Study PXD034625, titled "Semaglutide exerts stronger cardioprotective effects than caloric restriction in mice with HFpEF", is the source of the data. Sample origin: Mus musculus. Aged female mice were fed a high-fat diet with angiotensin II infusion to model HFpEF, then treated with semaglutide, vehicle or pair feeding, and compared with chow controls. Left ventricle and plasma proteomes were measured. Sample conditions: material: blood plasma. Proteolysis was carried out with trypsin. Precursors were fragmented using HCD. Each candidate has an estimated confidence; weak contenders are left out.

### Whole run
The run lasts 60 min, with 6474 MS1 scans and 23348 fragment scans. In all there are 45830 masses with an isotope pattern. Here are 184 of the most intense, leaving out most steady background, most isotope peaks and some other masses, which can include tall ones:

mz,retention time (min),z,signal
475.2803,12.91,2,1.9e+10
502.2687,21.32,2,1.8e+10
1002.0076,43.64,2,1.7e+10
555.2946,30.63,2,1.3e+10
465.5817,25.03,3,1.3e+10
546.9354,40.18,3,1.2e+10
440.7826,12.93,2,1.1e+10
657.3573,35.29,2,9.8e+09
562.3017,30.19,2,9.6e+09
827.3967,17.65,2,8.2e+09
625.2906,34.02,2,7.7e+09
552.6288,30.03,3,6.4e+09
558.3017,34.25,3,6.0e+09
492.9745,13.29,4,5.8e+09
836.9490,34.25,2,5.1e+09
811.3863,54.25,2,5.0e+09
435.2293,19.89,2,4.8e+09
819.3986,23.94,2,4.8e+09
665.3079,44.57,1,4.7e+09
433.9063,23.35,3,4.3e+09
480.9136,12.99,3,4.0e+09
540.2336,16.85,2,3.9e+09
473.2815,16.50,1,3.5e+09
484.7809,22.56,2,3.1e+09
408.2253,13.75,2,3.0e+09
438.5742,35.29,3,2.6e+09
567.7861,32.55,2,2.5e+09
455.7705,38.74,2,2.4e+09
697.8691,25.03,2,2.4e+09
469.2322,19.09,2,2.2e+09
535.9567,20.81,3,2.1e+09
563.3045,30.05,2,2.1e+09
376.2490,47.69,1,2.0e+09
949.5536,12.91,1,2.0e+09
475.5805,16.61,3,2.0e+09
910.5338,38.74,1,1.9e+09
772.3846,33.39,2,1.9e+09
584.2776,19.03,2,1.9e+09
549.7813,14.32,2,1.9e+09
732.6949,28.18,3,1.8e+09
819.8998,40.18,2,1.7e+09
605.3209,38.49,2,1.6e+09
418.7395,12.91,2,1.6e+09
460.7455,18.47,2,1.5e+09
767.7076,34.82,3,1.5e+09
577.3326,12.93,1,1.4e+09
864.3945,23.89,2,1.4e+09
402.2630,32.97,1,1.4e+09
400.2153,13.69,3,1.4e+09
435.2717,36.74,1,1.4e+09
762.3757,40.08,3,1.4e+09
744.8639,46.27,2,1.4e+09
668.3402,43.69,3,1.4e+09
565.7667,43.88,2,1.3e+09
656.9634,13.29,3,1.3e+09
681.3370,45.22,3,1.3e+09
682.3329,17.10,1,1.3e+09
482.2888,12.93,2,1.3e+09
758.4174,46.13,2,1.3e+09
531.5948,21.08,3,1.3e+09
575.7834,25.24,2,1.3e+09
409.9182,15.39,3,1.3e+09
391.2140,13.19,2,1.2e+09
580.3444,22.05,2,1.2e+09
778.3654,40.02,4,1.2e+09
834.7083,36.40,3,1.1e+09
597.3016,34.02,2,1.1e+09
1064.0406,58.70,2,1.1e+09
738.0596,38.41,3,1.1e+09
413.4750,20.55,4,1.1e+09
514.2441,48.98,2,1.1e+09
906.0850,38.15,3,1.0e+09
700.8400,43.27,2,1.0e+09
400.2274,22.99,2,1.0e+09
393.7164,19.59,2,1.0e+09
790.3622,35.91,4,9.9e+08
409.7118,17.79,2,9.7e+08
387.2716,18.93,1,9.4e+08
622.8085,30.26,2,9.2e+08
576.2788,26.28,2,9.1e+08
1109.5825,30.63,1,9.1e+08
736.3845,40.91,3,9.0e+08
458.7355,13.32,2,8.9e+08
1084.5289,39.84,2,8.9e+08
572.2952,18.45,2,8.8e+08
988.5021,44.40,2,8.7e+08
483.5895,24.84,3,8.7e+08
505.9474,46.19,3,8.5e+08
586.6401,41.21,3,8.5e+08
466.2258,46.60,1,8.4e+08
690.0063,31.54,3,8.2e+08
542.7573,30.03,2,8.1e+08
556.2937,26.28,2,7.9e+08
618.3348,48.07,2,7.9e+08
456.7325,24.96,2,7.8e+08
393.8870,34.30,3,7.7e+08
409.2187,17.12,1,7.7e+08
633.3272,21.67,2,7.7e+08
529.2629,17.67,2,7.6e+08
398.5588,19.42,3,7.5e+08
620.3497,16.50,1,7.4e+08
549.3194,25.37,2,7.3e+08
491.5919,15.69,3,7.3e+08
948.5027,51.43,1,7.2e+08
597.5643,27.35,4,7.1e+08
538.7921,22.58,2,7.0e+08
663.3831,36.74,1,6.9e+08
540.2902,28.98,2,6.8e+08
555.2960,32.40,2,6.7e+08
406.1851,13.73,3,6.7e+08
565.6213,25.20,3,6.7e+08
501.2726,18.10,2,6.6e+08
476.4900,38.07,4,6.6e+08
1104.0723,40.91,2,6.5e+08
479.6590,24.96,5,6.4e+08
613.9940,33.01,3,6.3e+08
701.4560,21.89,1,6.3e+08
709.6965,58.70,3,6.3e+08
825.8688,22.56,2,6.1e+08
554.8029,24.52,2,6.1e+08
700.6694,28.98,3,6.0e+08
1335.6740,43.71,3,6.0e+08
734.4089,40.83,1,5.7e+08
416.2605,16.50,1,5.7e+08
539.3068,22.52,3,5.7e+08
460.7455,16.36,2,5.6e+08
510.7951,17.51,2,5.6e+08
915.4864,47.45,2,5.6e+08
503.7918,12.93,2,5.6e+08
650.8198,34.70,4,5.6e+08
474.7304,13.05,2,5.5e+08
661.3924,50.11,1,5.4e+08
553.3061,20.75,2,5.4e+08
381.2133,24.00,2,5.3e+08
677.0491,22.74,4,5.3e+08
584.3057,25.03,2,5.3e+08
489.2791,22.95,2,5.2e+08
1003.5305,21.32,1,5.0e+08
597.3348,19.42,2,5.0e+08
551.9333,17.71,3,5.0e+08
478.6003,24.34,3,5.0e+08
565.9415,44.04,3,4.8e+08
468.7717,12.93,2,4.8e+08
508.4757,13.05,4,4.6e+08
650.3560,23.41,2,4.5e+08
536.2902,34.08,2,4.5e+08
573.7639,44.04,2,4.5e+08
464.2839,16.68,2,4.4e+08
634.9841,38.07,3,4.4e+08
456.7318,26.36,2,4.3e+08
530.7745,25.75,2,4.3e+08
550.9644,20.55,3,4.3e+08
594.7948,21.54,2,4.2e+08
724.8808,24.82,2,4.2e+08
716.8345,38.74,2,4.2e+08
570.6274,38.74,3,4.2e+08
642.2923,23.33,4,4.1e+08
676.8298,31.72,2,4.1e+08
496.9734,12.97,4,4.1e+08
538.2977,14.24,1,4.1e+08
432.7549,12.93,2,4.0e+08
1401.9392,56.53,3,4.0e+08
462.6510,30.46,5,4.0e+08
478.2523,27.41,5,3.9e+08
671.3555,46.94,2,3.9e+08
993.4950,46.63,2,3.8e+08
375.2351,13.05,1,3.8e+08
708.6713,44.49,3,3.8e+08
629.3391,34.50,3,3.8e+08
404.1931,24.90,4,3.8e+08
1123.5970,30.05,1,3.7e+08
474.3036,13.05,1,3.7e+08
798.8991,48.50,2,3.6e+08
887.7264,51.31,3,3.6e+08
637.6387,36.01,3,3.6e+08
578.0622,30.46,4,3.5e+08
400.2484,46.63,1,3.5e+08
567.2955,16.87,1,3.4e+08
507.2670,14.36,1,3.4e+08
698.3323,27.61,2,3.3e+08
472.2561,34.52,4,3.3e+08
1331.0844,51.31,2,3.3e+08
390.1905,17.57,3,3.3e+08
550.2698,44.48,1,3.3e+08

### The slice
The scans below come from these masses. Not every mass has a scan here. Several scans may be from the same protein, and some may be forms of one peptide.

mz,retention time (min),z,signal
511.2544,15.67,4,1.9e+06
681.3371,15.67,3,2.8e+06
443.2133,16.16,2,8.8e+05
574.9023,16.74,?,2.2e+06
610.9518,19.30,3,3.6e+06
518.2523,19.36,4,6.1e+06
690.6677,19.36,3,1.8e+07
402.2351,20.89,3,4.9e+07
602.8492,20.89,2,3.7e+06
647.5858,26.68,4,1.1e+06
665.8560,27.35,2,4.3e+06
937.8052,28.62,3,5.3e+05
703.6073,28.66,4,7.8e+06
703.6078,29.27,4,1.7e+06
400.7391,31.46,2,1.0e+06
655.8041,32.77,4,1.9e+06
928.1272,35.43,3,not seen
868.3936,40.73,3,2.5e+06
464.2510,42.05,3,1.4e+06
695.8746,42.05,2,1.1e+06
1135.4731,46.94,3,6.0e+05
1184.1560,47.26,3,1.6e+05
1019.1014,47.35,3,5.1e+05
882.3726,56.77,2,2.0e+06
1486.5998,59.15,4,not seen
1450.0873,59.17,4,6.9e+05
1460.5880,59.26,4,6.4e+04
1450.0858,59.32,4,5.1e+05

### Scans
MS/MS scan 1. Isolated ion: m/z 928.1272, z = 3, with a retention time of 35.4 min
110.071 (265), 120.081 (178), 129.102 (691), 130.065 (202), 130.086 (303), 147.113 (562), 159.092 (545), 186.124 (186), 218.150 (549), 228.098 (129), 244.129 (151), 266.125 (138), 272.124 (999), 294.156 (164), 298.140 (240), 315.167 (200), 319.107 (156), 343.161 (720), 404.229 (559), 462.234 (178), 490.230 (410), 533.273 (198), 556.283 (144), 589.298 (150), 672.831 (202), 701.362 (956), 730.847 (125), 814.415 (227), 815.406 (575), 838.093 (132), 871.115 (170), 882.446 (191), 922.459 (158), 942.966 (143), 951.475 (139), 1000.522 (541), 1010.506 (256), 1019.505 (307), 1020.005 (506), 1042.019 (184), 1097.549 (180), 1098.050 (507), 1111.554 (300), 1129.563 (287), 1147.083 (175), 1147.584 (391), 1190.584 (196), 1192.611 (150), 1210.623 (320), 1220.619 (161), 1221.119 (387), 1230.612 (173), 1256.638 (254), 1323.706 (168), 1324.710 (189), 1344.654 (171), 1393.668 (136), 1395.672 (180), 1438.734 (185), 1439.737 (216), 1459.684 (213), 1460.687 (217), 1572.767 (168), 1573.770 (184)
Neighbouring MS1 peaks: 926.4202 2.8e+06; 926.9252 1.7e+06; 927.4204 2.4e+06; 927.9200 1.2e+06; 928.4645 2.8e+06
Peak labels:
- 147.113: y1
- 218.150: y2
- 404.229: y3
- 533.273: y4
- 701.362: y6
- 815.406: y7
- 1000.522: y9
- 1129.563: y10
- 1230.612: y11
- 1344.654: y12
- 672.831: y12++
- 1459.684: y13
- 1572.767: y14
- 1019.505: y18++
- 1097.549: y19++
- 1147.083: y20++
- 1220.619: y21++
- 272.124: b3
- 343.161: b4
- 490.230: b5
- 589.298: b6
- 882.446: b8
- 1010.506: b9
- 1111.554: b10
- 556.283: b10++
- 1210.623: b11
- 1323.706: b12
- 1438.734: b13
- 129.102: y1-H2O
- 130.086: y1-NH3
- 1192.611: b11-H2O
- 244.129: a3
- 315.167: a4
- 462.234: a5
- 922.459: p-NH3+++
- 186.124: internal GK
- 266.125: internal HQ
- 294.156: internal K[Formyl]H
- 298.140: internal PAE
- 110.071: imm(H)
- 120.081: imm(F)
- 159.092: imm(W)
- 1020.005: y18++ iso1
- 1147.584: y20++ iso1
- 1221.119: y21++ iso1
- 1324.710: b12 iso1
- 1439.737: b13 iso1
- 1460.687: y13 iso1
- 1573.770: y14 iso1
First choice: GDVAFVK[Formyl]HQTVLDNTEGKNPAEWAK [90%]
From: Serotransferrin (Tf, Q921I1)

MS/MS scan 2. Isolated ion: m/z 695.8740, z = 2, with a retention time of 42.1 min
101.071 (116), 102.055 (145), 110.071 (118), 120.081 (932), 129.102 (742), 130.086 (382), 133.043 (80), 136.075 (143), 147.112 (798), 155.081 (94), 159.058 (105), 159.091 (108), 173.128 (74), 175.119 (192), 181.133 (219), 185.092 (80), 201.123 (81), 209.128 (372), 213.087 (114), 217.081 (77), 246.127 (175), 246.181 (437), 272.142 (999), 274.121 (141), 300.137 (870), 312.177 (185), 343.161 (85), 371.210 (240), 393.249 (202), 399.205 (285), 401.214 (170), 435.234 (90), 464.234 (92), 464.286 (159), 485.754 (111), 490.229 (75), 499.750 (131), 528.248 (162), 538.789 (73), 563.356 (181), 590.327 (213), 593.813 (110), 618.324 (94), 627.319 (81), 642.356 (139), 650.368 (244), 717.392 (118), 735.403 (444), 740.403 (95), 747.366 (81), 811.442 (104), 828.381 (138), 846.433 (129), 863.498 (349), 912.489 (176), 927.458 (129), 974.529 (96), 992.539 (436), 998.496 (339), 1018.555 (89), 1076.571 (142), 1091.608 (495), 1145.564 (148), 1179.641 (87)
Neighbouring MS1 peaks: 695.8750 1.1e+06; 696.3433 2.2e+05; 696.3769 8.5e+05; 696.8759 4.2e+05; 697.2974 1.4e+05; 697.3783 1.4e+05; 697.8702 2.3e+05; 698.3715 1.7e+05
Peak labels:
- 147.112: y1
- 246.181: y2
- 393.249: y3
- 464.286: y4
- 563.356: y5
- 735.403: y7
- 863.498: y8
- 992.539: y9
- 1091.608: y10
- 300.137: b2
- 399.205: b3
- 528.248: b4
- 927.458: b8
- 464.234: b8++
- 998.496: b9
- 499.750: b9++
- 1145.564: b10
- 129.102: y1-H2O
- 130.086: y1-NH3
- 717.392: y7-H2O
- 974.529: y9-H2O
- 159.058: a1
- 272.142: a2
- 371.210: a3
- 343.161: internal GDVA
- 102.055: imm(E)
- 120.081: imm(F)
- 133.043: imm(C(cam))
First choice: [Delta:H(2)C(2)]-C[Carbamidomethyl]LVEKGDVAFVK [85%]
From: Serotransferrin (Tf, Q921I1)

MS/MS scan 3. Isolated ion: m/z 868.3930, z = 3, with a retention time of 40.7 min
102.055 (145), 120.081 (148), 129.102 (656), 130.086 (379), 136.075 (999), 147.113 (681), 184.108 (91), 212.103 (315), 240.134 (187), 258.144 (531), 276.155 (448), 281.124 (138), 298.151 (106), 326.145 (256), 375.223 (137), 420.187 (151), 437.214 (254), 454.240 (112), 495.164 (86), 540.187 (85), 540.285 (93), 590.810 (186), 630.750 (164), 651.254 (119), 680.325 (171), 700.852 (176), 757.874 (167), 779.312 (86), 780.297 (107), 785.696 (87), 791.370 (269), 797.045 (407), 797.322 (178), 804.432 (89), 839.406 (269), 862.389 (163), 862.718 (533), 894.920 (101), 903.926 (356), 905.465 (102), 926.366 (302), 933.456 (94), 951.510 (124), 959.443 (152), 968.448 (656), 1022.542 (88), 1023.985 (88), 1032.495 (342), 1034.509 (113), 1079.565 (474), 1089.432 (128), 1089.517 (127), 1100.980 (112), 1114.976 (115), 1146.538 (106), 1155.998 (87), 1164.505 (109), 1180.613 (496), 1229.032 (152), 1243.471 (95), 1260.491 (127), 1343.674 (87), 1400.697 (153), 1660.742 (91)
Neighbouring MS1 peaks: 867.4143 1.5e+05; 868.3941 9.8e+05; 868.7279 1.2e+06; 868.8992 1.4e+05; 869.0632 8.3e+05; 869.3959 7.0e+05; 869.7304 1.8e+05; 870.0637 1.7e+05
Peak labels:
- 147.113: y1
- 276.155: y2
- 375.223: y3
- 804.432: y6
- 951.510: y7
- 1022.542: y8
- 1079.565: y9
- 540.285: y9++
- 1180.613: y10
- 590.810: y10++
- 1343.674: y11
- 1400.697: y12
- 700.852: y12++
- 757.874: y13++
- 839.406: y14++
- 903.926: y15++
- 968.448: y16++
- 1032.495: y17++
- 1089.517: y18++
- 1146.538: y19++
- 797.045: y20+++
- 540.187: b5
- 797.322: b7
- 926.366: b8
- 1089.432: b9
- 1260.491: b11
- 630.750: b11++
- 1114.976: b19++
- 1164.505: b20++
- 1229.032: b21++
- 129.102: y1-H2O
- 130.086: y1-NH3
- 258.144: y2-H2O
- 894.920: y15-H2O++
- 959.443: y16-H2O++
- 1023.985: y17-NH3++
- 651.254: b6-NH3
- 779.312: b7-H2O
- 780.297: b7-NH3
- 1243.471: b11-NH3
- 1155.998: b20-NH3++
- 862.389: p-H2O+++
- 862.718: p-NH3+++
- 184.108: internal PN-CO
- 212.103: internal PN
- 326.145: internal PNN
- 454.240: internal PNNK
- 102.055: imm(E)
- 120.081: imm(F)
- 136.075: imm(Y)
First choice: C[Pyro-carbamidomethyl]APNNKEEYNGYTGAFRC[Carbamidomethyl]LVEK [70%]
From: Serotransferrin (Tf, Q921I1), if the peptide is right

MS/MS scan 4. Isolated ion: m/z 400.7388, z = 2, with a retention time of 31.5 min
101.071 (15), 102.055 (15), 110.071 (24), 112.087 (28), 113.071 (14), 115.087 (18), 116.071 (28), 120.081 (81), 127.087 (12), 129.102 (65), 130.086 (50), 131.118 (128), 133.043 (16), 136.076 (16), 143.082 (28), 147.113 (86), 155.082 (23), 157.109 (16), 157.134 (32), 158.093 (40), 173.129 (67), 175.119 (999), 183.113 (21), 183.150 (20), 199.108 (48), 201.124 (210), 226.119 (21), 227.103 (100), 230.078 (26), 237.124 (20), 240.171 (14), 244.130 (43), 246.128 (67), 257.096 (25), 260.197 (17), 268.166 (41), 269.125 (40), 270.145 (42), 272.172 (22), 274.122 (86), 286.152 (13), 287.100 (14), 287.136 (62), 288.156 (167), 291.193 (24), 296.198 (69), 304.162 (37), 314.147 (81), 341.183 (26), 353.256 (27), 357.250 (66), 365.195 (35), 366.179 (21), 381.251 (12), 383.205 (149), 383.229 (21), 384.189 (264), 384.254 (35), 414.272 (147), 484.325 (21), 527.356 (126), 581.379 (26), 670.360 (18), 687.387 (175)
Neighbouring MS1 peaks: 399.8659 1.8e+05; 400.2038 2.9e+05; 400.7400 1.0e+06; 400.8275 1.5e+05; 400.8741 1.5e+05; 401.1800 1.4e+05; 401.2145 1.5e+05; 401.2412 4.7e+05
Peak labels:
- 147.113: y1
- 260.197: y2
- 357.250: y3
- 414.272: y4
- 527.356: y5
- 687.387: y6
- 274.122: b2
- 129.102: y1-H2O
- 130.086: y1-NH3
- 670.360: y6-NH3
- 246.128: a2
- 133.043: imm(C(cam))
First choice: LC[Carbamidomethyl]IGPLK [99%]
From: Serotransferrin (Tf, Q921I1)

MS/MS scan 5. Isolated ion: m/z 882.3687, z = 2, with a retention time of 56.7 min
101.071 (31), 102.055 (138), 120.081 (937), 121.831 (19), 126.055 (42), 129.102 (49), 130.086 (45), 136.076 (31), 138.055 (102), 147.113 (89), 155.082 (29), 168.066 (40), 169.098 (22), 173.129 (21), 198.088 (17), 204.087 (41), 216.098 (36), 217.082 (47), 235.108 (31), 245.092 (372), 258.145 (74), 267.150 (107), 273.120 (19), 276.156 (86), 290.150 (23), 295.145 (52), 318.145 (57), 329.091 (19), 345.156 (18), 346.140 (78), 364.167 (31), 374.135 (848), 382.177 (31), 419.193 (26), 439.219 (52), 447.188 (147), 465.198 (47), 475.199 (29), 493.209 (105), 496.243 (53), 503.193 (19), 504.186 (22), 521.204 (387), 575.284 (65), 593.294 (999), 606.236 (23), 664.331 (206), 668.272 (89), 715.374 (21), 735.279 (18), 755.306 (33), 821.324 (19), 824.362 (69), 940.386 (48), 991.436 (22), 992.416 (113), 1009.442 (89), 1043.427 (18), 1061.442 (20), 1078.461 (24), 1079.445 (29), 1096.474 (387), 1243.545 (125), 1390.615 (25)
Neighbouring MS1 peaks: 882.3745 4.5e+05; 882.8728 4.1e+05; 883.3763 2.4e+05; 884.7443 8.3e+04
Peak labels:
- 147.113: y1
- 276.156: y2
- 439.219: y3
- 496.243: y4
- 593.294: y5
- 664.331: y6
- 824.362: y7
- 1009.442: y9
- 1096.474: y10
- 1243.545: y11
- 1390.615: y12
- 245.092: b2
- 374.135: b3
- 521.204: b4
- 668.272: b5
- 755.306: b6
- 940.386: b8
- 129.102: y1-H2O
- 130.086: y1-NH3
- 258.145: y2-H2O
- 575.284: y5-H2O
- 991.436: y9-H2O
- 992.416: y9-NH3
- 1078.461: y10-H2O
- 1079.445: y10-NH3
- 503.193: b4-H2O
- 346.140: a3
- 493.209: a4
- 155.082: internal PG
- 169.098: internal AP
- 198.088: internal SQ-H2O
- 216.098: internal SQ
- 235.108: internal FS
- 267.150: internal FF-CO
- 273.120: internal SQG
- 295.145: internal FF
- 318.145: internal PGY
- 364.167: internal FFS-H2O
- 382.177: internal FFS
- 447.188: internal PGYE
- 101.071: imm(Q)
- 102.055: imm(E)
- 120.081: imm(F)
- 136.076: imm(Y)
First choice: FD[Dehydrated]EFFSQGC[Carbamidomethyl]APGYEK [85%]
From: Serotransferrin (Tf, Q921I1)

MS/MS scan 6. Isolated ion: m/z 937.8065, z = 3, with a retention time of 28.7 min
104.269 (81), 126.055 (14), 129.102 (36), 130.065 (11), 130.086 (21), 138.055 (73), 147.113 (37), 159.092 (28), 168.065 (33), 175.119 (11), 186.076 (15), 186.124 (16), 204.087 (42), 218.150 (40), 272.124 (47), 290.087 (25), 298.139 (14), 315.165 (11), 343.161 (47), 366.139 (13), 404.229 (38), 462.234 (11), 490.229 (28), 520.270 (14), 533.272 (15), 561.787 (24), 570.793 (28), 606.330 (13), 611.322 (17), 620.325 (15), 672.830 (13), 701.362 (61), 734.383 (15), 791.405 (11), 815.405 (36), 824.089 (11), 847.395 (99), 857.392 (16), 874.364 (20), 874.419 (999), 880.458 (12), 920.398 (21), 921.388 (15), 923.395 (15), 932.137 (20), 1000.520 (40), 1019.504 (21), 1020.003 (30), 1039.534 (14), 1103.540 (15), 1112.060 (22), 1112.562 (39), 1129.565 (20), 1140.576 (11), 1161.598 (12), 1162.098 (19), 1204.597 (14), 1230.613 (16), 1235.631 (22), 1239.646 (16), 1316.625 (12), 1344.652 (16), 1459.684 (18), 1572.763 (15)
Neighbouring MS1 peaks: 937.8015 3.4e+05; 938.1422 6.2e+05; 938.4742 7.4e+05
Against scan 1, this peptide measures about 29.04 Da heavier. The peaks in common include that scan's y9, y10, y11, y12, y12++, y13, y14 and y18++. Moved by the same mass, divided by the ion's charge: that scan's b9 to 1039.534, b10 to 1140.576, b10++ to 570.793, b11 to 1239.646, y19++ to 1112.060.
Peak labels:
- 147.113: y1
- 218.150: y2
- 404.229: y3
- 533.272: y4
- 701.362: y6
- 815.405: y7
- 1000.520: y9
- 1129.565: y10
- 1230.613: y11
- 1344.652: y12
- 672.830: y12++
- 1459.684: y13
- 1572.763: y14
- 1019.504: y18++
- 1112.060: y19++
- 1161.598: y20++
- 880.458: y23+++
- 272.124: b3
- 343.161: b4
- 490.229: b5
- 1039.534: b9
- 520.270: b9++
- 1140.576: b10
- 570.793: b10++
- 1239.646: b11
- 620.325: b11++
- 734.383: b13++
- 791.405: b14++
- 1204.597: b22++
- 129.102: y1-H2O
- 130.086: y1-NH3
- 1103.540: y19-NH3++
- 561.787: b10-H2O++
- 611.322: b11-H2O++
- 315.165: a4
- 462.234: a5
- 932.137: p-NH3+++
- 298.139: internal PAE
- 159.092: imm(W)
- 1020.003: y18++ iso1
- 1112.562: y19++ iso1
- 1162.098: y20++ iso1
First choice: GDVAFVK[Carbamidomethyl]HQTVLDNTEGKNPAEWAK [75%]; or GDVAFVKH[Carbamidomethyl]QTVLDNTEGKNPAEWAK [10%]
Same sequence; the site is what is uncertain.
From: Serotransferrin (Tf, Q921I1)

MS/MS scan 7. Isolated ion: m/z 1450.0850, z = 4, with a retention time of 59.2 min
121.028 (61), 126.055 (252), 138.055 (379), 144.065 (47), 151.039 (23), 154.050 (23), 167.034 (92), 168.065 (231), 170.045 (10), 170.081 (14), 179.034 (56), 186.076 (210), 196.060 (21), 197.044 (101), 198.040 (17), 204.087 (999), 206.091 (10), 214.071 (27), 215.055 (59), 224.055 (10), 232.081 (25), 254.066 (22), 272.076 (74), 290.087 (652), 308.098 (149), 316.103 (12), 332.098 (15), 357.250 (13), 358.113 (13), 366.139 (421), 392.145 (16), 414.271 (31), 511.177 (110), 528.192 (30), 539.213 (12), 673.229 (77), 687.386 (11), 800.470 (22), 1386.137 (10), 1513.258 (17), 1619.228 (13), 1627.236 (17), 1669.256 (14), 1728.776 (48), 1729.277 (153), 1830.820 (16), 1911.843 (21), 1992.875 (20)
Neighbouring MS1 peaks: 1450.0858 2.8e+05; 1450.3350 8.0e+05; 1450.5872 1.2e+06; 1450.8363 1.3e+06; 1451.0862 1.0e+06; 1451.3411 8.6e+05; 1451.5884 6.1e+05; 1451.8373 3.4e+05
Peak labels:
- 357.250: y3
- 414.271: y4
- 687.386: y6
- 800.470: y7
- 392.145: b3
- 539.213: b4
- 138.055: oxonium HexNAc fragment
- 144.065: oxonium HexNAc fragment
- 168.065: oxonium HexNAc-2H2O
- 186.076: oxonium HexNAc-H2O
- 204.087: oxonium HexNAc
- 290.087: oxonium NeuGc-H2O
- 308.098: oxonium NeuGc
- 366.139: oxonium HexHexNAc
- 528.192: oxonium Hex2HexNAc
- 1627.236: Y0++
- 1728.776: Y1++
- 1729.277: Y1++ iso1
First choice: FDEFFSQGC[Carbamidomethyl]APGYEKN[Glycan:HexNAc4Hex5NeuGc3]STLC[Carbamidomethyl]DLC[Carbamidomethyl]IGPLK [90%]
From: Serotransferrin (Tf, Q921I1)

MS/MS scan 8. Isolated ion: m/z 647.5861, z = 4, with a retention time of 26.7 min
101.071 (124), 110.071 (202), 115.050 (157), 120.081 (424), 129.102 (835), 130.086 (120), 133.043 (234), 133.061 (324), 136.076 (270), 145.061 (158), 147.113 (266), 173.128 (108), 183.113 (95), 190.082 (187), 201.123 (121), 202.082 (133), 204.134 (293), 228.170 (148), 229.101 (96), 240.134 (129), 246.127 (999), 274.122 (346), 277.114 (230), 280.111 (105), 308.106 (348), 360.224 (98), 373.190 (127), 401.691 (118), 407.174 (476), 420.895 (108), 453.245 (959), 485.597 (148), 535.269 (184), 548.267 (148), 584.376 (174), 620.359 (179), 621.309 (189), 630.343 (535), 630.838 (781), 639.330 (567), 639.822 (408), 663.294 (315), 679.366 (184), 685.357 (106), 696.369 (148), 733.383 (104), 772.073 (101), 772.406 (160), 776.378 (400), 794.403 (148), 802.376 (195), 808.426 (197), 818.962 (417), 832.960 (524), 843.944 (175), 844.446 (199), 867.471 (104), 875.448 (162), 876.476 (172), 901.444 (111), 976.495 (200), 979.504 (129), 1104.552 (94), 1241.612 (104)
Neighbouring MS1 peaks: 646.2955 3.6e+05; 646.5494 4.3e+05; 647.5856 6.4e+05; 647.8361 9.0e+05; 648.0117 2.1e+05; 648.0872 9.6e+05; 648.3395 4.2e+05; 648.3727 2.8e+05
Peak labels:
- 147.113: y1
- 204.134: y2
- 548.267: y5
- 663.294: y6
- 776.378: y7
- 875.448: y8
- 976.495: y9
- 1104.552: y10
- 1241.612: y11
- 621.309: y11++
- 685.357: y12++
- 808.426: y14++
- 843.944: y15++
- 979.504: y18++
- 772.073: y21+++
- 274.122: b2
- 373.190: b3
- 802.376: b7
- 401.691: b7++
- 901.444: b8
- 129.102: y1-H2O
- 130.086: y1-NH3
- 733.383: b13-H2O++
- 133.043: a1
- 246.127: a2
- 101.071: imm(Q)
- 110.071: imm(H)
- 120.081: imm(F)
- 772.406: y21+++ iso1
- 844.446: y15++ iso1
First choice: C[Carbamidomethyl]LVEKGDVAFVKHQTVLDNTEGK [99%]
From: Serotransferrin (Tf, Q921I1)

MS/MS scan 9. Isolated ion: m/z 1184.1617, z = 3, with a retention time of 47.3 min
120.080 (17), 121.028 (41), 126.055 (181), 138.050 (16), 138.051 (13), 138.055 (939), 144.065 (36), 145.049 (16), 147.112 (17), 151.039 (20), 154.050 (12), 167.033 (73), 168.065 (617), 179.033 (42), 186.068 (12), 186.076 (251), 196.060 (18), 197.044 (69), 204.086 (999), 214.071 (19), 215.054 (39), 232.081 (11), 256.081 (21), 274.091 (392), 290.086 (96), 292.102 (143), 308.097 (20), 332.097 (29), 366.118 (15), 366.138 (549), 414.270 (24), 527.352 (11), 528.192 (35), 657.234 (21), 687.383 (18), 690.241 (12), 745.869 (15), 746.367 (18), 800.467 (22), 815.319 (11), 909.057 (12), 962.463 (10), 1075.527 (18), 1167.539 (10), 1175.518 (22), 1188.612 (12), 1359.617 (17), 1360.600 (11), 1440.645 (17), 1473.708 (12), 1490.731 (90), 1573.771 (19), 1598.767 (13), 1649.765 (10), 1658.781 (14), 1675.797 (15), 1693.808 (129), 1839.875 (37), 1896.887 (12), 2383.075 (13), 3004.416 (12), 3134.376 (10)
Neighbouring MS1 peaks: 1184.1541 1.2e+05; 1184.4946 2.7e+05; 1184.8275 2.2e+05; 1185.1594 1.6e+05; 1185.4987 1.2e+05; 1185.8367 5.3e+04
Peak labels:
- 147.112: y1
- 414.270: y4
- 527.352: y5
- 687.383: y6
- 800.467: y7
- 1075.527: y9
- 1188.612: y10
- 138.055: oxonium HexNAc fragment
- 144.065: oxonium HexNAc fragment
- 168.065: oxonium HexNAc-2H2O
- 186.076: oxonium HexNAc-H2O
- 204.086: oxonium HexNAc
- 274.091: oxonium NeuAc-H2O
- 292.102: oxonium NeuAc
- 366.138: oxonium HexHexNAc
- 528.192: oxonium Hex2HexNAc
- 657.234: oxonium HexHexNAcNeuAc
- 745.869: Y0++
- 1490.731: Y0
- 1693.808: Y1
- 1839.875: Y1+Fuc
- 1896.887: Y2
- 746.367: Y0++ iso1
First choice: NSTLC[Carbamidomethyl]DLC[Carbamidomethyl]IGPLK with an N-glycan of about 2060 Da, composition not settled [90%]
From: Serotransferrin (Tf, Q921I1)

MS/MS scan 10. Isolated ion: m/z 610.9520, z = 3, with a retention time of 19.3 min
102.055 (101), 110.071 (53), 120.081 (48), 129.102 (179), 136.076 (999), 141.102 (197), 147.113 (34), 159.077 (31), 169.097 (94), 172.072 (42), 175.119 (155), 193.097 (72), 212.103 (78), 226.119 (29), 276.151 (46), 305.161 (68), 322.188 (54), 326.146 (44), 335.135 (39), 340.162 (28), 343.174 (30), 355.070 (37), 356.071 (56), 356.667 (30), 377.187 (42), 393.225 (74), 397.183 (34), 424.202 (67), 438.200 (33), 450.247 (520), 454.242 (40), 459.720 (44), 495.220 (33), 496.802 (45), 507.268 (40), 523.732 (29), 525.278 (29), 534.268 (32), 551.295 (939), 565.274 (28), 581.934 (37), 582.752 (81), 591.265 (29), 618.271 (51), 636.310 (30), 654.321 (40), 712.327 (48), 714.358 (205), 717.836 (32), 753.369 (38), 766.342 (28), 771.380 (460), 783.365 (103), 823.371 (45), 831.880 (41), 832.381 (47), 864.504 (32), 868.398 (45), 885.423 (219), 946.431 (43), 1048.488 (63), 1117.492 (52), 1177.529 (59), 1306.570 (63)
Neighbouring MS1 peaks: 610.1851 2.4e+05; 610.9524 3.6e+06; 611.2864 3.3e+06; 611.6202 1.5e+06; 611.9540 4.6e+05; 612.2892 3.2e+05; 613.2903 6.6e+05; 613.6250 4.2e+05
Peak labels:
- 175.119: y1
- 322.188: y2
- 393.225: y3
- 450.247: y4
- 551.295: y5
- 276.151: y5++
- 714.358: y6
- 771.380: y7
- 885.423: y8
- 1048.488: y9
- 1177.529: y10
- 1306.570: y11
- 717.836: y12++
- 831.880: y14++
- 169.097: b2
- 397.183: b4
- 525.278: b5
- 654.321: b6
- 783.365: b7
- 946.431: b8
- 1117.492: b10
- 305.161: y2-NH3
- 534.268: y5-NH3
- 753.369: y7-H2O
- 377.187: y7-H2O++
- 868.398: y8-NH3
- 823.371: y14-NH3++
- 507.268: b5-H2O
- 636.310: b6-H2O
- 766.342: b7-NH3
- 141.102: a2
- 159.077: internal TG
- 172.072: internal NG
- 212.103: internal PN
- 326.146: internal PNN
- 335.135: internal YNG
- 454.242: internal PNNK
- 712.327: internal PNNKEE
- 102.055: imm(E)
- 120.081: imm(F)
- 136.076: imm(Y)
- 832.381: y14++ iso1
First choice: APNNKEEYNGYTGAFR [99%]
From: Serotransferrin (Tf, Q921I1)

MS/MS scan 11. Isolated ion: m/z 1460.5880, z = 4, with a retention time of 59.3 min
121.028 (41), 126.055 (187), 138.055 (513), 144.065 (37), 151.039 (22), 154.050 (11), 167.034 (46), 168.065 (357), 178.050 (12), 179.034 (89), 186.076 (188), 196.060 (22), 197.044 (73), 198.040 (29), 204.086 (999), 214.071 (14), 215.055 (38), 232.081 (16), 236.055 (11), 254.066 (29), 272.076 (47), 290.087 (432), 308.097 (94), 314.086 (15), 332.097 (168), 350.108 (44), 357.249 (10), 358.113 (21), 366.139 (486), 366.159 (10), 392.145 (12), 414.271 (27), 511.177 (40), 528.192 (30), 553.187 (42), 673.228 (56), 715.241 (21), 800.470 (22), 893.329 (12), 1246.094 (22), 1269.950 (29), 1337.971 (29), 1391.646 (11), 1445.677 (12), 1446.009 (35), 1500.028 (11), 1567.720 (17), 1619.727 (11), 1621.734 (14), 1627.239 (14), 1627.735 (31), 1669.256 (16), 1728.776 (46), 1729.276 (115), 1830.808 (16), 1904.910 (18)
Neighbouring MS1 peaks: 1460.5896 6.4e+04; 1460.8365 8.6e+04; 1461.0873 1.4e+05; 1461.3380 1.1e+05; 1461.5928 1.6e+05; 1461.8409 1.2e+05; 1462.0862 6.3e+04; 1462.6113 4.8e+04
Peak labels: nothing assigned
First choice: not identified

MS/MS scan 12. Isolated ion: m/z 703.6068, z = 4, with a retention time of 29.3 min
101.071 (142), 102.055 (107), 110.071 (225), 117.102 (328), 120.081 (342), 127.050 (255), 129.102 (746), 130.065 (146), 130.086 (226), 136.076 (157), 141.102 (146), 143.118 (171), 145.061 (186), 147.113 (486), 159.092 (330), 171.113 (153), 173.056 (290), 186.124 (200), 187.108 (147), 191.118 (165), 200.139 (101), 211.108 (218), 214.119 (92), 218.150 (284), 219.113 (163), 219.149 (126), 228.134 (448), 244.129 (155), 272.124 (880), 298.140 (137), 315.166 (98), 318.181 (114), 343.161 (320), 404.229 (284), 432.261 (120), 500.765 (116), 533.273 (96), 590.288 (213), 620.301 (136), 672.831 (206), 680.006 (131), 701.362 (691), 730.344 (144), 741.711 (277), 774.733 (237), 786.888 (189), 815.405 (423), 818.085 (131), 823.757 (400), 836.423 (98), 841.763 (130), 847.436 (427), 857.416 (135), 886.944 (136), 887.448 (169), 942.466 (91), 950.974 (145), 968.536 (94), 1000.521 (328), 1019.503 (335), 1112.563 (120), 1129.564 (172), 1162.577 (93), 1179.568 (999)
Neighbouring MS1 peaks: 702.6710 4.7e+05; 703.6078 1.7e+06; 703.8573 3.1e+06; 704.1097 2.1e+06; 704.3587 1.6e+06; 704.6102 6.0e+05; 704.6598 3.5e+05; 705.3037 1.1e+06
Relative to scan 1, the neutral mass is about 29.04 Da heavier. The peaks in common include scan 1's y3, y4, y6, y7, y9, y10, y12++ and y18++.
Peak labels:
- 147.113: y1
- 218.150: y2
- 404.229: y3
- 533.273: y4
- 701.362: y6
- 815.405: y7
- 1000.521: y9
- 500.765: y9++
- 1129.564: y10
- 672.831: y12++
- 730.344: y13++
- 786.888: y14++
- 836.423: y15++
- 886.944: y16++
- 950.974: y17++
- 1019.503: y18++
- 680.006: y18+++
- 741.711: y19+++
- 774.733: y20+++
- 823.757: y21+++
- 847.436: y22+++
- 173.056: b2
- 272.124: b3
- 343.161: b4
- 129.102: y1-H2O
- 130.086: y1-NH3
- 200.139: y2-H2O
- 942.466: y17-NH3++
- 145.061: a2
- 244.129: a3
- 315.166: a4
- 143.118: internal VA-CO
- 171.113: internal VA
- 186.124: internal GK
- 191.118: internal AF-CO
- 219.113: internal AF
- 298.140: internal PAE
- 318.181: internal VAF
- 432.261: internal FVK[Carbamidomethyl]
- 101.071: imm(Q)
- 102.055: imm(E)
- 110.071: imm(H)
- 120.081: imm(F)
- 159.092: imm(W)
- 887.448: y16++ iso1
First choice: GDVAFVK[Carbamidomethyl]HQTVLDNTEGKNPAEWAK [60%]; or GDVAFVKH[Carbamidomethyl]QTVLDNTEGKNPAEWAK [25%]
Same sequence; the site is what is uncertain.
From: Serotransferrin (Tf, Q921I1)

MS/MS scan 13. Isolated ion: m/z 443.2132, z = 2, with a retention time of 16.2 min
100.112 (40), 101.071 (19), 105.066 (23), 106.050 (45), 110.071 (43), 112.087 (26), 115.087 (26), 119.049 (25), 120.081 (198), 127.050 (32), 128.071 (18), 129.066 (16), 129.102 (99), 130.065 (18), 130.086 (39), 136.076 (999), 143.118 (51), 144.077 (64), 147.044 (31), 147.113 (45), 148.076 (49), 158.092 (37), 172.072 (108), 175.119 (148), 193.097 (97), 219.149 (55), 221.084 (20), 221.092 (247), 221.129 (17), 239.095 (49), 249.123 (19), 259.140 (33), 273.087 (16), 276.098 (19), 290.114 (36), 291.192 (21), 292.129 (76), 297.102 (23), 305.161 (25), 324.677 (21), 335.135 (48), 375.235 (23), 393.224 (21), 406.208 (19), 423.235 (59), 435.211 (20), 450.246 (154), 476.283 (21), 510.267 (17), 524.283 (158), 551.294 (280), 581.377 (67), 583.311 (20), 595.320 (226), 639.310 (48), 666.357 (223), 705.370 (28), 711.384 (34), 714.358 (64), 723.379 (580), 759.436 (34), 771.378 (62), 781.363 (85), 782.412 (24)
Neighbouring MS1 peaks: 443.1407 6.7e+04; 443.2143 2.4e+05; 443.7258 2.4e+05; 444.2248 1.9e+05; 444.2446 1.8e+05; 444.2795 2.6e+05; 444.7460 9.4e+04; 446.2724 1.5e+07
Relative to scan 10, this peptide measures about 945.42 Da lighter. The peaks in common include that scan's y1, y3, y4, y5, y6 and y7. Moved by the same mass: scan 10's b10 to 172.072 (b2 here).
Peak labels:
- 175.119: y1
- 393.224: y3
- 450.246: y4
- 551.294: y5
- 714.358: y6
- 771.378: y7
- 172.072: b2
- 335.135: b3
- 158.092: y1-NH3
- 305.161: y2-NH3
- 144.077: a2
- 101.071: internal GA-CO
- 129.066: internal GA
- 193.097: internal GY-CO
- 221.092: internal GY
- 112.087: imm(R-NH3)
- 120.081: imm(F)
- 136.076: imm(Y)
First choice: NGYTGAFR [99%]
From: Serotransferrin (Tf, Q921I1)

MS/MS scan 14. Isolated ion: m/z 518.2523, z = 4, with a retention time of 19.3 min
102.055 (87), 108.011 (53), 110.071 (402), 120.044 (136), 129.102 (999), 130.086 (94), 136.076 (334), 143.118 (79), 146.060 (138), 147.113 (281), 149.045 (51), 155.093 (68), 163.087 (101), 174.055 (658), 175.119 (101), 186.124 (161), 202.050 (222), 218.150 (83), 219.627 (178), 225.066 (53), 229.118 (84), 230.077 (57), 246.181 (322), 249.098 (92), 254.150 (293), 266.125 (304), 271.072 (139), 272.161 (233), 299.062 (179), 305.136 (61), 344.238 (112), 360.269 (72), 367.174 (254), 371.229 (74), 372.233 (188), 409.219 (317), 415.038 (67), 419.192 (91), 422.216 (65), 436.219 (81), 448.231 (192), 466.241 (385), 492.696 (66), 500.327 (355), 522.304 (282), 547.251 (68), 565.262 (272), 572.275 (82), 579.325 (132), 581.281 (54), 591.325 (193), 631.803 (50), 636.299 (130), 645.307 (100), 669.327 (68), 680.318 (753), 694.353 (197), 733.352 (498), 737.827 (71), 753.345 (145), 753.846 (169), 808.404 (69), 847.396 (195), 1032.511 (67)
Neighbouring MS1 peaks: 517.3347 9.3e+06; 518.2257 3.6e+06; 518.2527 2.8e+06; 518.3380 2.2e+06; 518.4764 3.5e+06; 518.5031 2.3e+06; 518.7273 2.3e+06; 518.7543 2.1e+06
Peak labels:
- 147.113: y1
- 218.150: y2
- 436.219: y3
- 565.262: y4
- 636.299: y5
- 733.352: y6
- 847.396: y7
- 1032.511: y9
- 581.281: y10++
- 631.803: y11++
- 266.125: b2
- 367.174: b3
- 466.241: b4
- 579.325: b5
- 694.353: b6
- 669.327: b12++
- 129.102: y1-H2O
- 130.086: y1-NH3
- 419.192: y3-NH3
- 547.251: y4-H2O
- 572.275: y10-H2O++
- 680.318: y12-NH3++
- 737.827: y13-NH3++
- 249.098: b2-NH3
- 448.231: b4-H2O
- 186.124: internal GK
- 229.118: internal LD
- 230.077: internal DN
- 102.055: imm(E)
- 110.071: imm(H)
First choice: HQTVLDNTEGKNPAEW[Dioxidation]AK [90%]
From: Serotransferrin (Tf, Q921I1)

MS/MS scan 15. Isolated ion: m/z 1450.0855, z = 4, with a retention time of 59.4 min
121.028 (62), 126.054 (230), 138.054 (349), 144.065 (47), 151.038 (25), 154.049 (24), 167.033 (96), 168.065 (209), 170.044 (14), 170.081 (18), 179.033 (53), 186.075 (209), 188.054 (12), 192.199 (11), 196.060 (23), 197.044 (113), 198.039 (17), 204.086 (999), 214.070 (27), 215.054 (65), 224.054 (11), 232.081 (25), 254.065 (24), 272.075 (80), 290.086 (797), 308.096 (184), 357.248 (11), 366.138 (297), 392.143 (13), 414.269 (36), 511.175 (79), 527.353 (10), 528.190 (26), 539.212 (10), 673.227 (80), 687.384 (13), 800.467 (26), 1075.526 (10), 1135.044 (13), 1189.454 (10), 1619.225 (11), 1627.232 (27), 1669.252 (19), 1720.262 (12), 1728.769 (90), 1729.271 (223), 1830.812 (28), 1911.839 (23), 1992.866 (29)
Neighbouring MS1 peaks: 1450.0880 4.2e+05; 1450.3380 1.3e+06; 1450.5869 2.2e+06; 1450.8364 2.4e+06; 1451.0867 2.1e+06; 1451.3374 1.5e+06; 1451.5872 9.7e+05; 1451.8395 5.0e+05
Peak labels:
- 357.248: y3
- 414.269: y4
- 527.353: y5
- 687.384: y6
- 800.467: y7
- 1075.526: y9
- 392.143: b3
- 539.212: b4
- 1189.454: b10
- 138.054: oxonium HexNAc fragment
- 144.065: oxonium HexNAc fragment
- 168.065: oxonium HexNAc-2H2O
- 186.075: oxonium HexNAc-H2O
- 204.086: oxonium HexNAc
- 290.086: oxonium NeuGc-H2O
- 308.096: oxonium NeuGc
- 366.138: oxonium HexHexNAc
- 528.190: oxonium Hex2HexNAc
- 1627.232: Y0++
- 1728.769: Y1++
- 1729.271: Y1++ iso1
First choice: FDEFFSQGC[Carbamidomethyl]APGYEKN[Glycan:HexNAc4Hex5NeuGc3]STLC[Carbamidomethyl]DLC[Carbamidomethyl]IGPLK [90%]
From: Serotransferrin (Tf, Q921I1)

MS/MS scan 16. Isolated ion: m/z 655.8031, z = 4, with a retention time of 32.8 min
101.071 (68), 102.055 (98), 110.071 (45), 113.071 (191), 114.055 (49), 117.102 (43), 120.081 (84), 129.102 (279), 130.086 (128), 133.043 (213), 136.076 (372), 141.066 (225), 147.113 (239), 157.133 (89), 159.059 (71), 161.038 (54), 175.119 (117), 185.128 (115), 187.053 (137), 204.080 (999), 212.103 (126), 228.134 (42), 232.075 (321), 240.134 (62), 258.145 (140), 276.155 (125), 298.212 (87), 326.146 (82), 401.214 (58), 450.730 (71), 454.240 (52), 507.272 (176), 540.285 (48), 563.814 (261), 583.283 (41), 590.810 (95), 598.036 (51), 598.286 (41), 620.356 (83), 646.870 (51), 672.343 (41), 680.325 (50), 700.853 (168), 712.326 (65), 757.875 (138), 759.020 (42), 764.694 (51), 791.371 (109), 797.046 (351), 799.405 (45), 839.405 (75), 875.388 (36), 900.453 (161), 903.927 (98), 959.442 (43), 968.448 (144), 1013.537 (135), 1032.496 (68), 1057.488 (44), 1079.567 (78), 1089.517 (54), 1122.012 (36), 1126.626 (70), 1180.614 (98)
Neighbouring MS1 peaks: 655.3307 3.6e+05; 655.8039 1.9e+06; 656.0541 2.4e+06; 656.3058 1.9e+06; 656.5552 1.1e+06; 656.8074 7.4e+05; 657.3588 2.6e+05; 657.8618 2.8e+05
Peak labels:
- 147.113: y1
- 276.155: y2
- 1079.567: y9
- 540.285: y9++
- 1180.614: y10
- 590.810: y10++
- 672.343: y11++
- 700.853: y12++
- 757.875: y13++
- 839.405: y14++
- 903.927: y15++
- 968.448: y16++
- 1032.496: y17++
- 1089.517: y18++
- 764.694: y19+++
- 797.046: y20+++
- 598.036: y20++++
- 232.075: b2
- 129.102: y1-H2O
- 130.086: y1-NH3
- 258.145: y2-H2O
- 959.442: y16-H2O++
- 133.043: a1
- 204.080: a2
- 212.103: internal PN
- 326.146: internal PNN
- 454.240: internal PNNK
- 583.283: internal PNNKE
- 712.326: internal PNNKEE
- 102.055: imm(E)
- 120.081: imm(F)
- 136.076: imm(Y)
- 598.286: y20++++ iso1
First choice: C[Carbamidomethyl]APNNKEEYNGYTGAFRC[Carbamidomethyl]LVEK [99%]
From: Serotransferrin (Tf, Q921I1)

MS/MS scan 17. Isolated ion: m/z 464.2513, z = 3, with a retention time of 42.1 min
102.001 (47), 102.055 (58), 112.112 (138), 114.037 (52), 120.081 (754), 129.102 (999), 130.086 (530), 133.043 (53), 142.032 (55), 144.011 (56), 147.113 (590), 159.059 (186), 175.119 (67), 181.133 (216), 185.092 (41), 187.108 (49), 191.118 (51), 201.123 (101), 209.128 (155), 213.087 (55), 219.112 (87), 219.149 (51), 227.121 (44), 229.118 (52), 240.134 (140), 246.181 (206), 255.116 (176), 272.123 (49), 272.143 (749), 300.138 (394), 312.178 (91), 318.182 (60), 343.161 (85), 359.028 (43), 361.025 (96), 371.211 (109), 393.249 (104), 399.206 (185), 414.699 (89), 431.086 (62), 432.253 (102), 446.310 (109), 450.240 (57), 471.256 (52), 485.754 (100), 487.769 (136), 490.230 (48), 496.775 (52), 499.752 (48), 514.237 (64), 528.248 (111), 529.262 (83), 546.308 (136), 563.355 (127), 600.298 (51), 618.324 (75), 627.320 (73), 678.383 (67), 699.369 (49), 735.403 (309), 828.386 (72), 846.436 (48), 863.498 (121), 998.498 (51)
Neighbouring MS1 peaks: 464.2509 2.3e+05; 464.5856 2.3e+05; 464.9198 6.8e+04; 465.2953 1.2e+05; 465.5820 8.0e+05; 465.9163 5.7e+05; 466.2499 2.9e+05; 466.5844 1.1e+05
The same neutral mass as scan 2, in a different charge state and at about the same time. The peaks in common include that scan's b9, b9++, y1, y2, y3, y5, y7 and y8.
Peak labels:
- 147.113: y1
- 246.181: y2
- 393.249: y3
- 563.355: y5
- 678.383: y6
- 735.403: y7
- 863.498: y8
- 432.253: y8++
- 496.775: y9++
- 546.308: y10++
- 300.138: b2
- 399.206: b3
- 528.248: b4
- 828.386: b7
- 414.699: b7++
- 998.498: b9
- 499.752: b9++
- 129.102: y1-H2O
- 130.086: y1-NH3
- 487.769: y9-H2O++
- 159.059: a1
- 272.143: a2
- 371.211: a3
- 191.118: internal AF-CO
- 201.123: internal VE-CO
- 219.112: internal AF
- 229.118: internal VE
- 272.123: internal GDV
- 318.182: internal VAF
- 343.161: internal GDVA
- 102.055: imm(E)
- 120.081: imm(F)
- 133.043: imm(C(cam))
First choice: [Delta:H(2)C(2)]-C[Carbamidomethyl]LVEKGDVAFVK [85%]
From: Serotransferrin (Tf, Q921I1)

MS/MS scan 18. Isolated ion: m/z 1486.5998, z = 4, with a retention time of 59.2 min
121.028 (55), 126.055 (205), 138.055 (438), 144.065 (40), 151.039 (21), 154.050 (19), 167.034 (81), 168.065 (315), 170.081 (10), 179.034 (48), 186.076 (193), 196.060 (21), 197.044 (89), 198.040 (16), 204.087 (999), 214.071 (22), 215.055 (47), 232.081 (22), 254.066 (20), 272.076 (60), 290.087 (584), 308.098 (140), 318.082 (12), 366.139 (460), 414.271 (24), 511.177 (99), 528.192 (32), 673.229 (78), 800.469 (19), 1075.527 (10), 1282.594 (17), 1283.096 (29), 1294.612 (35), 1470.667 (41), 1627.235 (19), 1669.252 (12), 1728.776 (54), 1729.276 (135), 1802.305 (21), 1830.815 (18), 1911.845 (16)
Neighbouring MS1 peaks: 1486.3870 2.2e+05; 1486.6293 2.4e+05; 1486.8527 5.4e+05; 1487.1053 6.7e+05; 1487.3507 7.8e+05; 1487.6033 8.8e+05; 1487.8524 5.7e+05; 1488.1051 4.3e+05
Peak labels: nothing assigned
First choice: unassigned

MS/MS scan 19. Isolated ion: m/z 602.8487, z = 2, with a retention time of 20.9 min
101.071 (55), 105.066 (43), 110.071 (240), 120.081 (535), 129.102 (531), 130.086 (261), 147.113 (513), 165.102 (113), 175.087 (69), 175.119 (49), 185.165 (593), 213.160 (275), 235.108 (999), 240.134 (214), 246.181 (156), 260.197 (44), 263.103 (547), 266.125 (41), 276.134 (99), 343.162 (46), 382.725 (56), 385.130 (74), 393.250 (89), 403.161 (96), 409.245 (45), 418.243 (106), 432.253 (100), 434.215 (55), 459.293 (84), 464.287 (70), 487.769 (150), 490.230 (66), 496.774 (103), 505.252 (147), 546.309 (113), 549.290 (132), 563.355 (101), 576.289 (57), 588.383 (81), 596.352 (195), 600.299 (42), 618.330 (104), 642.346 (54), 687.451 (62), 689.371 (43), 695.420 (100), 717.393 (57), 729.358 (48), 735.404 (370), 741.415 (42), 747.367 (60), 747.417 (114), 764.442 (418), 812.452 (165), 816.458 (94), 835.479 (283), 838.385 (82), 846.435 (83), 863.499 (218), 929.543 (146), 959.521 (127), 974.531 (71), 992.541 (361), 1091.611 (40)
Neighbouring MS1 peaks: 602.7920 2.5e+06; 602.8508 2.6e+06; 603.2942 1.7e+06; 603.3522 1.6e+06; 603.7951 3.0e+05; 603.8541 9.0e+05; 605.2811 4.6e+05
Compared with scan 17, this peptide measures about 186.05 Da lighter. Recurring here: scan 17's y2, y3, y5, y7, y8, y8++, y9++ and y10++. Shifted by that mass: that scan's b3 to 213.160 (b2 here), b7 to 642.346 (b6 here), b9 to 812.452 (b8 here).
Peak labels:
- 147.113: y1
- 246.181: y2
- 393.250: y3
- 464.287: y4
- 563.355: y5
- 735.404: y7
- 863.499: y8
- 432.253: y8++
- 992.541: y9
- 496.774: y9++
- 1091.611: y10
- 546.309: y10++
- 213.160: b2
- 642.346: b6
- 741.415: b7
- 812.452: b8
- 959.521: b9
- 129.102: y1-H2O
- 130.086: y1-NH3
- 717.393: y7-H2O
- 974.531: y9-H2O
- 487.769: y9-H2O++
- 185.165: a2
- 343.162: internal GDVA
- 120.081: imm(F)
First choice: LVEKGDVAFVK [99%]
From: Serotransferrin (Tf, Q921I1)

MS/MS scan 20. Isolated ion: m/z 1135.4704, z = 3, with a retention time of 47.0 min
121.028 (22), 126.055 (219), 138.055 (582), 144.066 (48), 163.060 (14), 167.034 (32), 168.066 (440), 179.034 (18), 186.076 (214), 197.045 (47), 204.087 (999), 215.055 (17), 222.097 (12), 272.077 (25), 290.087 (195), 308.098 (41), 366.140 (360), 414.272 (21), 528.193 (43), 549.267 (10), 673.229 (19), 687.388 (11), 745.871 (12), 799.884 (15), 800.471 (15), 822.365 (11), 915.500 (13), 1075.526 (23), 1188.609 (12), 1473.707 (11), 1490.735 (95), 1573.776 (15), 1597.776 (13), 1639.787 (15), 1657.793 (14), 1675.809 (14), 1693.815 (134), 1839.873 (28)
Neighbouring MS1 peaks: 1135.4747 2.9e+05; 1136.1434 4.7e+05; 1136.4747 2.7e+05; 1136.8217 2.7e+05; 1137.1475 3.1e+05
Peak labels:
- 414.272: y4
- 687.388: y6
- 800.471: y7
- 915.500: y8
- 1075.526: y9
- 1188.609: y10
- 138.055: oxonium HexNAc fragment
- 144.066: oxonium HexNAc fragment
- 168.066: oxonium HexNAc-2H2O
- 186.076: oxonium HexNAc-H2O
- 204.087: oxonium HexNAc
- 290.087: oxonium NeuGc-H2O
- 308.098: oxonium NeuGc
- 366.140: oxonium HexHexNAc
- 528.193: oxonium Hex2HexNAc
- 745.871: Y0++
- 1490.735: Y0
- 1693.815: Y1
- 1839.873: Y1+Fuc
First choice: N[Glycan:HexNAc4Hex4Fuc1NeuGc1]STLC[Carbamidomethyl]DLC[Carbamidomethyl]IGPLK [90%]
From: Serotransferrin (Tf, Q921I1)

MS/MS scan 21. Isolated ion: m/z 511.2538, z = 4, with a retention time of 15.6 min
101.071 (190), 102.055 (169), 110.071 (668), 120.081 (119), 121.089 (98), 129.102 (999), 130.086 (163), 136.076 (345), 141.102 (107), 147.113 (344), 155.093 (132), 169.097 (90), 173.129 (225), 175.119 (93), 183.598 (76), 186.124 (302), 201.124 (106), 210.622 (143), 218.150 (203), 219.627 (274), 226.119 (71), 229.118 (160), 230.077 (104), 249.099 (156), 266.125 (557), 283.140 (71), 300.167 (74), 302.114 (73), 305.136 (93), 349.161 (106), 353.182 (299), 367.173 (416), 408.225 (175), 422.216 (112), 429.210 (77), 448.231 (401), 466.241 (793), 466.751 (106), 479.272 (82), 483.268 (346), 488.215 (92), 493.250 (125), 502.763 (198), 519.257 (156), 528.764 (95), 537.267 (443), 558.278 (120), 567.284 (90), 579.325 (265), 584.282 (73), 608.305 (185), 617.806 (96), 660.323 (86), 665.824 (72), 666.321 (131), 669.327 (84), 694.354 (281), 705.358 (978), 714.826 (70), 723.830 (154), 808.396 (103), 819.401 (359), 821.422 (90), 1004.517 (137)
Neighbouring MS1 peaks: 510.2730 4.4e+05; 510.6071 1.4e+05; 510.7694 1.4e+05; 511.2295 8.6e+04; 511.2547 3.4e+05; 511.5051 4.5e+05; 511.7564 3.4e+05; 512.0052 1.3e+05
Compared with scan 14, this peptide measures about 27.99 Da lighter. The peaks in common include that scan's b2, b3, b4, b5, b6, b12++, y1 and y2. Moved by the same mass: scan 14's y3 to 408.225, y4 to 537.267, y5 to 608.305, y6 to 705.358, y7 to 819.401.
Peak labels:
- 147.113: y1
- 218.150: y2
- 408.225: y3
- 537.267: y4
- 608.305: y5
- 705.358: y6
- 353.182: y6++
- 819.401: y7
- 1004.517: y9
- 502.763: y9++
- 567.284: y10++
- 617.806: y11++
- 266.125: b2
- 367.173: b3
- 466.241: b4
- 579.325: b5
- 694.354: b6
- 808.396: b7
- 669.327: b12++
- 129.102: y1-H2O
- 130.086: y1-NH3
- 201.124: y2-NH3
- 519.257: y4-H2O
- 558.278: y10-H2O++
- 665.824: y12-H2O++
- 666.321: y12-NH3++
- 723.830: y13-NH3++
- 249.099: b2-NH3
- 349.161: b3-H2O
- 448.231: b4-H2O
- 660.323: b12-H2O++
- 141.102: internal PA-CO
- 169.097: internal PA
- 186.124: internal GK
- 229.118: internal LD
- 230.077: internal DN
- 283.140: internal NPA
- 300.167: internal GKN
- 429.210: internal EGKN
- 488.215: internal PAEW[Trp->Kynurenin]
- 101.071: imm(Q)
- 102.055: imm(E)
- 110.071: imm(H)
First choice: HQTVLDNTEGKNPAEW[Trp->Kynurenin]AK [90%]
From: Serotransferrin (Tf, Q921I1)

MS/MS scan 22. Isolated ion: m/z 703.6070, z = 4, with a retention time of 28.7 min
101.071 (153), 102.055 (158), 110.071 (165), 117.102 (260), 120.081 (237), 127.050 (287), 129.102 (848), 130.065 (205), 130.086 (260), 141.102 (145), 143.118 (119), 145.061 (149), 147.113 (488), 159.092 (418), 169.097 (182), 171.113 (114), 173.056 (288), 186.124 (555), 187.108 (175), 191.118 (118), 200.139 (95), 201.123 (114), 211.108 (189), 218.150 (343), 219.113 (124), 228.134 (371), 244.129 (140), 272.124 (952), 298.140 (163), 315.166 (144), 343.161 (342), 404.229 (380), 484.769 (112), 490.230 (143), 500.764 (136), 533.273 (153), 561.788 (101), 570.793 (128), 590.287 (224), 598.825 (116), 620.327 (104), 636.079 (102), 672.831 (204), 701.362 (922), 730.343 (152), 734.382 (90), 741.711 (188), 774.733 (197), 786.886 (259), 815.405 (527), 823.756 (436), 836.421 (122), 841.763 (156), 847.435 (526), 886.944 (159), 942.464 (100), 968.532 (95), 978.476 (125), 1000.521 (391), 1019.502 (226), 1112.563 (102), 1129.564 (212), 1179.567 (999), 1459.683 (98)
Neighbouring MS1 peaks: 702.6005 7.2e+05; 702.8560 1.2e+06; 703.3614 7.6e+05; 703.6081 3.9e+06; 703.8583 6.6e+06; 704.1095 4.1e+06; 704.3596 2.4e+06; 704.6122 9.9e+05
Compared with scan 1, this peptide measures about 29.04 Da heavier. The peaks in common include that scan's y4, y6, y7, y9, y10, y12++, y13 and y18++. Moved by the same mass, divided by the ion's charge: that scan's b10++ to 570.793.
Peak labels:
- 147.113: y1
- 218.150: y2
- 404.229: y3
- 533.273: y4
- 701.362: y6
- 815.405: y7
- 1000.521: y9
- 500.764: y9++
- 1129.564: y10
- 672.831: y12++
- 1459.683: y13
- 730.343: y13++
- 786.886: y14++
- 836.421: y15++
- 886.944: y16++
- 1019.502: y18++
- 741.711: y19+++
- 774.733: y20+++
- 823.756: y21+++
- 847.435: y22+++
- 173.056: b2
- 272.124: b3
- 343.161: b4
- 490.230: b5
- 570.793: b10++
- 620.327: b11++
- 734.382: b13++
- 129.102: y1-H2O
- 130.086: y1-NH3
- 200.139: y2-H2O
- 201.123: y2-NH3
- 942.464: y17-NH3++
- 561.788: b10-H2O++
- 145.061: a2
- 244.129: a3
- 315.166: a4
- 141.102: internal PA-CO
- 143.118: internal VA-CO
- 169.097: internal PA
- 171.113: internal VA
- 186.124: internal GK
- 191.118: internal AF-CO
- 219.113: internal AF
- 298.140: internal PAE
- 101.071: imm(Q)
- 102.055: imm(E)
- 110.071: imm(H)
- 120.081: imm(F)
- 159.092: imm(W)
First choice: GDVAFVK[Carbamidomethyl]HQTVLDNTEGKNPAEWAK [65%]; or GDVAFVKH[Carbamidomethyl]QTVLDNTEGKNPAEWAK [20%]
Same sequence; the site is what is uncertain.
From: Serotransferrin (Tf, Q921I1)

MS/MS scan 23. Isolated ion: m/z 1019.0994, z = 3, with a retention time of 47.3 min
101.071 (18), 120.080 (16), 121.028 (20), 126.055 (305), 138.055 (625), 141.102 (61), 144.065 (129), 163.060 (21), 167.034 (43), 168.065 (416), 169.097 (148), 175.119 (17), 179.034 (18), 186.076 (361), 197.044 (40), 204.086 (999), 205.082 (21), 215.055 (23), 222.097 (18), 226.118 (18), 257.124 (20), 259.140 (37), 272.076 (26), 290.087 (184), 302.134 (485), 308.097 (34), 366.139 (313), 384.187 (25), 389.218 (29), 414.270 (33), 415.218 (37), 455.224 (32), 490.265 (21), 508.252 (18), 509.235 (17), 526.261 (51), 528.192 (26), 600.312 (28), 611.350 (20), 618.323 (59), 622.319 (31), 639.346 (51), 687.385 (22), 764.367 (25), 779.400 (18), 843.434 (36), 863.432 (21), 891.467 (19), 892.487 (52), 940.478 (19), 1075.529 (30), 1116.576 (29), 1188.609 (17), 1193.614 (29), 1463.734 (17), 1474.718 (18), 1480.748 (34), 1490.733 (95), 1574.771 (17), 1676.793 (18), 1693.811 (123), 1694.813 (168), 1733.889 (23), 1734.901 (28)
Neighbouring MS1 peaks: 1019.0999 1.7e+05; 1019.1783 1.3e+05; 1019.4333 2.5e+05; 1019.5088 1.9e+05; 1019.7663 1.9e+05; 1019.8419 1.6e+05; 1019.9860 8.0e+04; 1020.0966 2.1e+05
Peak labels:
- 414.270: y4
- 687.385: y6
- 1075.529: y9
- 1188.609: y10
- 138.055: oxonium HexNAc fragment
- 144.065: oxonium HexNAc fragment
- 168.065: oxonium HexNAc-2H2O
- 186.076: oxonium HexNAc-H2O
- 204.086: oxonium HexNAc
- 290.087: oxonium NeuGc-H2O
- 308.097: oxonium NeuGc
- 366.139: oxonium HexHexNAc
- 528.192: oxonium Hex2HexNAc
- 1490.733: Y0
- 1693.811: Y1
- 1694.813: Y1 iso1
First choice: N[Glycan:HexNAc3Hex4NeuGc1]STLC[Carbamidomethyl]DLC[Carbamidomethyl]IGPLK [90%]
From: Serotransferrin (Tf, Q921I1)

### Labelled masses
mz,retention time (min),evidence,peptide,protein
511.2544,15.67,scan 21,HQTVLDNTEGKNPAEW[Trp->Kynurenin]AK,Tf
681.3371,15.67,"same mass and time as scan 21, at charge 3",HQTVLDNTEGKNPAEW[Trp->Kynurenin]AK,Tf
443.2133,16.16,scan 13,NGYTGAFR,Tf
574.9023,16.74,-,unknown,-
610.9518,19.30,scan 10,APNNKEEYNGYTGAFR,Tf
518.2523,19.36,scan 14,HQTVLDNTEGKNPAEW[Dioxidation]AK,Tf
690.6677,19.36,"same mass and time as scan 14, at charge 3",HQTVLDNTEGKNPAEW[Dioxidation]AK,Tf
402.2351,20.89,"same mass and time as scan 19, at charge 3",LVEKGDVAFVK,Tf
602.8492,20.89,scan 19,LVEKGDVAFVK,Tf
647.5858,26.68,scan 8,C[Carbamidomethyl]LVEKGDVAFVKHQTVLDNTEGK,Tf
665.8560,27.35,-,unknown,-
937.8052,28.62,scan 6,GDVAFVK[Carbamidomethyl]HQTVLDNTEGKNPAEWAK (site uncertain),Tf
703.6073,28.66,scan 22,GDVAFVK[Carbamidomethyl]HQTVLDNTEGKNPAEWAK (site uncertain),Tf
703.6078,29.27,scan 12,GDVAFVK[Carbamidomethyl]HQTVLDNTEGKNPAEWAK (site uncertain),Tf
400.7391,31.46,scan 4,LC[Carbamidomethyl]IGPLK,Tf
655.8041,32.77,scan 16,C[Carbamidomethyl]APNNKEEYNGYTGAFRC[Carbamidomethyl]LVEK,Tf
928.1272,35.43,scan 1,GDVAFVK[Formyl]HQTVLDNTEGKNPAEWAK,Tf
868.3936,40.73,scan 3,C[Pyro-carbamidomethyl]APNNKEEYNGYTGAFRC[Carbamidomethyl]LVEK (uncertain),"Tf, if the peptide is right"
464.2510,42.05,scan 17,[Delta:H(2)C(2)]-C[Carbamidomethyl]LVEKGDVAFVK,Tf
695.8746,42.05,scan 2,[Delta:H(2)C(2)]-C[Carbamidomethyl]LVEKGDVAFVK,Tf
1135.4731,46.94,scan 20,N[Glycan:HexNAc4Hex4Fuc1NeuGc1]STLC[Carbamidomethyl]DLC[Carbamidomethyl]IGPLK,Tf
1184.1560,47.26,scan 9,"NSTLC[Carbamidomethyl]DLC[Carbamidomethyl]IGPLK with an N-glycan of about 2060 Da, composition not settled",Tf
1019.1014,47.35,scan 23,N[Glycan:HexNAc3Hex4NeuGc1]STLC[Carbamidomethyl]DLC[Carbamidomethyl]IGPLK,Tf
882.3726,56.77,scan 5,FD[Dehydrated]EFFSQGC[Carbamidomethyl]APGYEK,Tf
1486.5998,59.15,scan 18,unknown,-
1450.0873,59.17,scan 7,FDEFFSQGC[Carbamidomethyl]APGYEKN[Glycan:HexNAc4Hex5NeuGc3]STLC[Carbamidomethyl]DLC[Carbamidomethyl]IGPLK,Tf
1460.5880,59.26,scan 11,unknown,-
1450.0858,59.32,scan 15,FDEFFSQGC[Carbamidomethyl]APGYEKN[Glycan:HexNAc4Hex5NeuGc3]STLC[Carbamidomethyl]DLC[Carbamidomethyl]IGPLK,Tf

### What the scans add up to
- Scans 1, 2, 4, 5, 6, 7, 8, 9, 10, 12, 13, 14, 15, 16, 17, 19, 20, 21, 22 and 23: 12 peptides of Serotransferrin (Tf, Q921I1). These scans cover residues 498-572 of its 697 residues. Scan 3 may belong here too.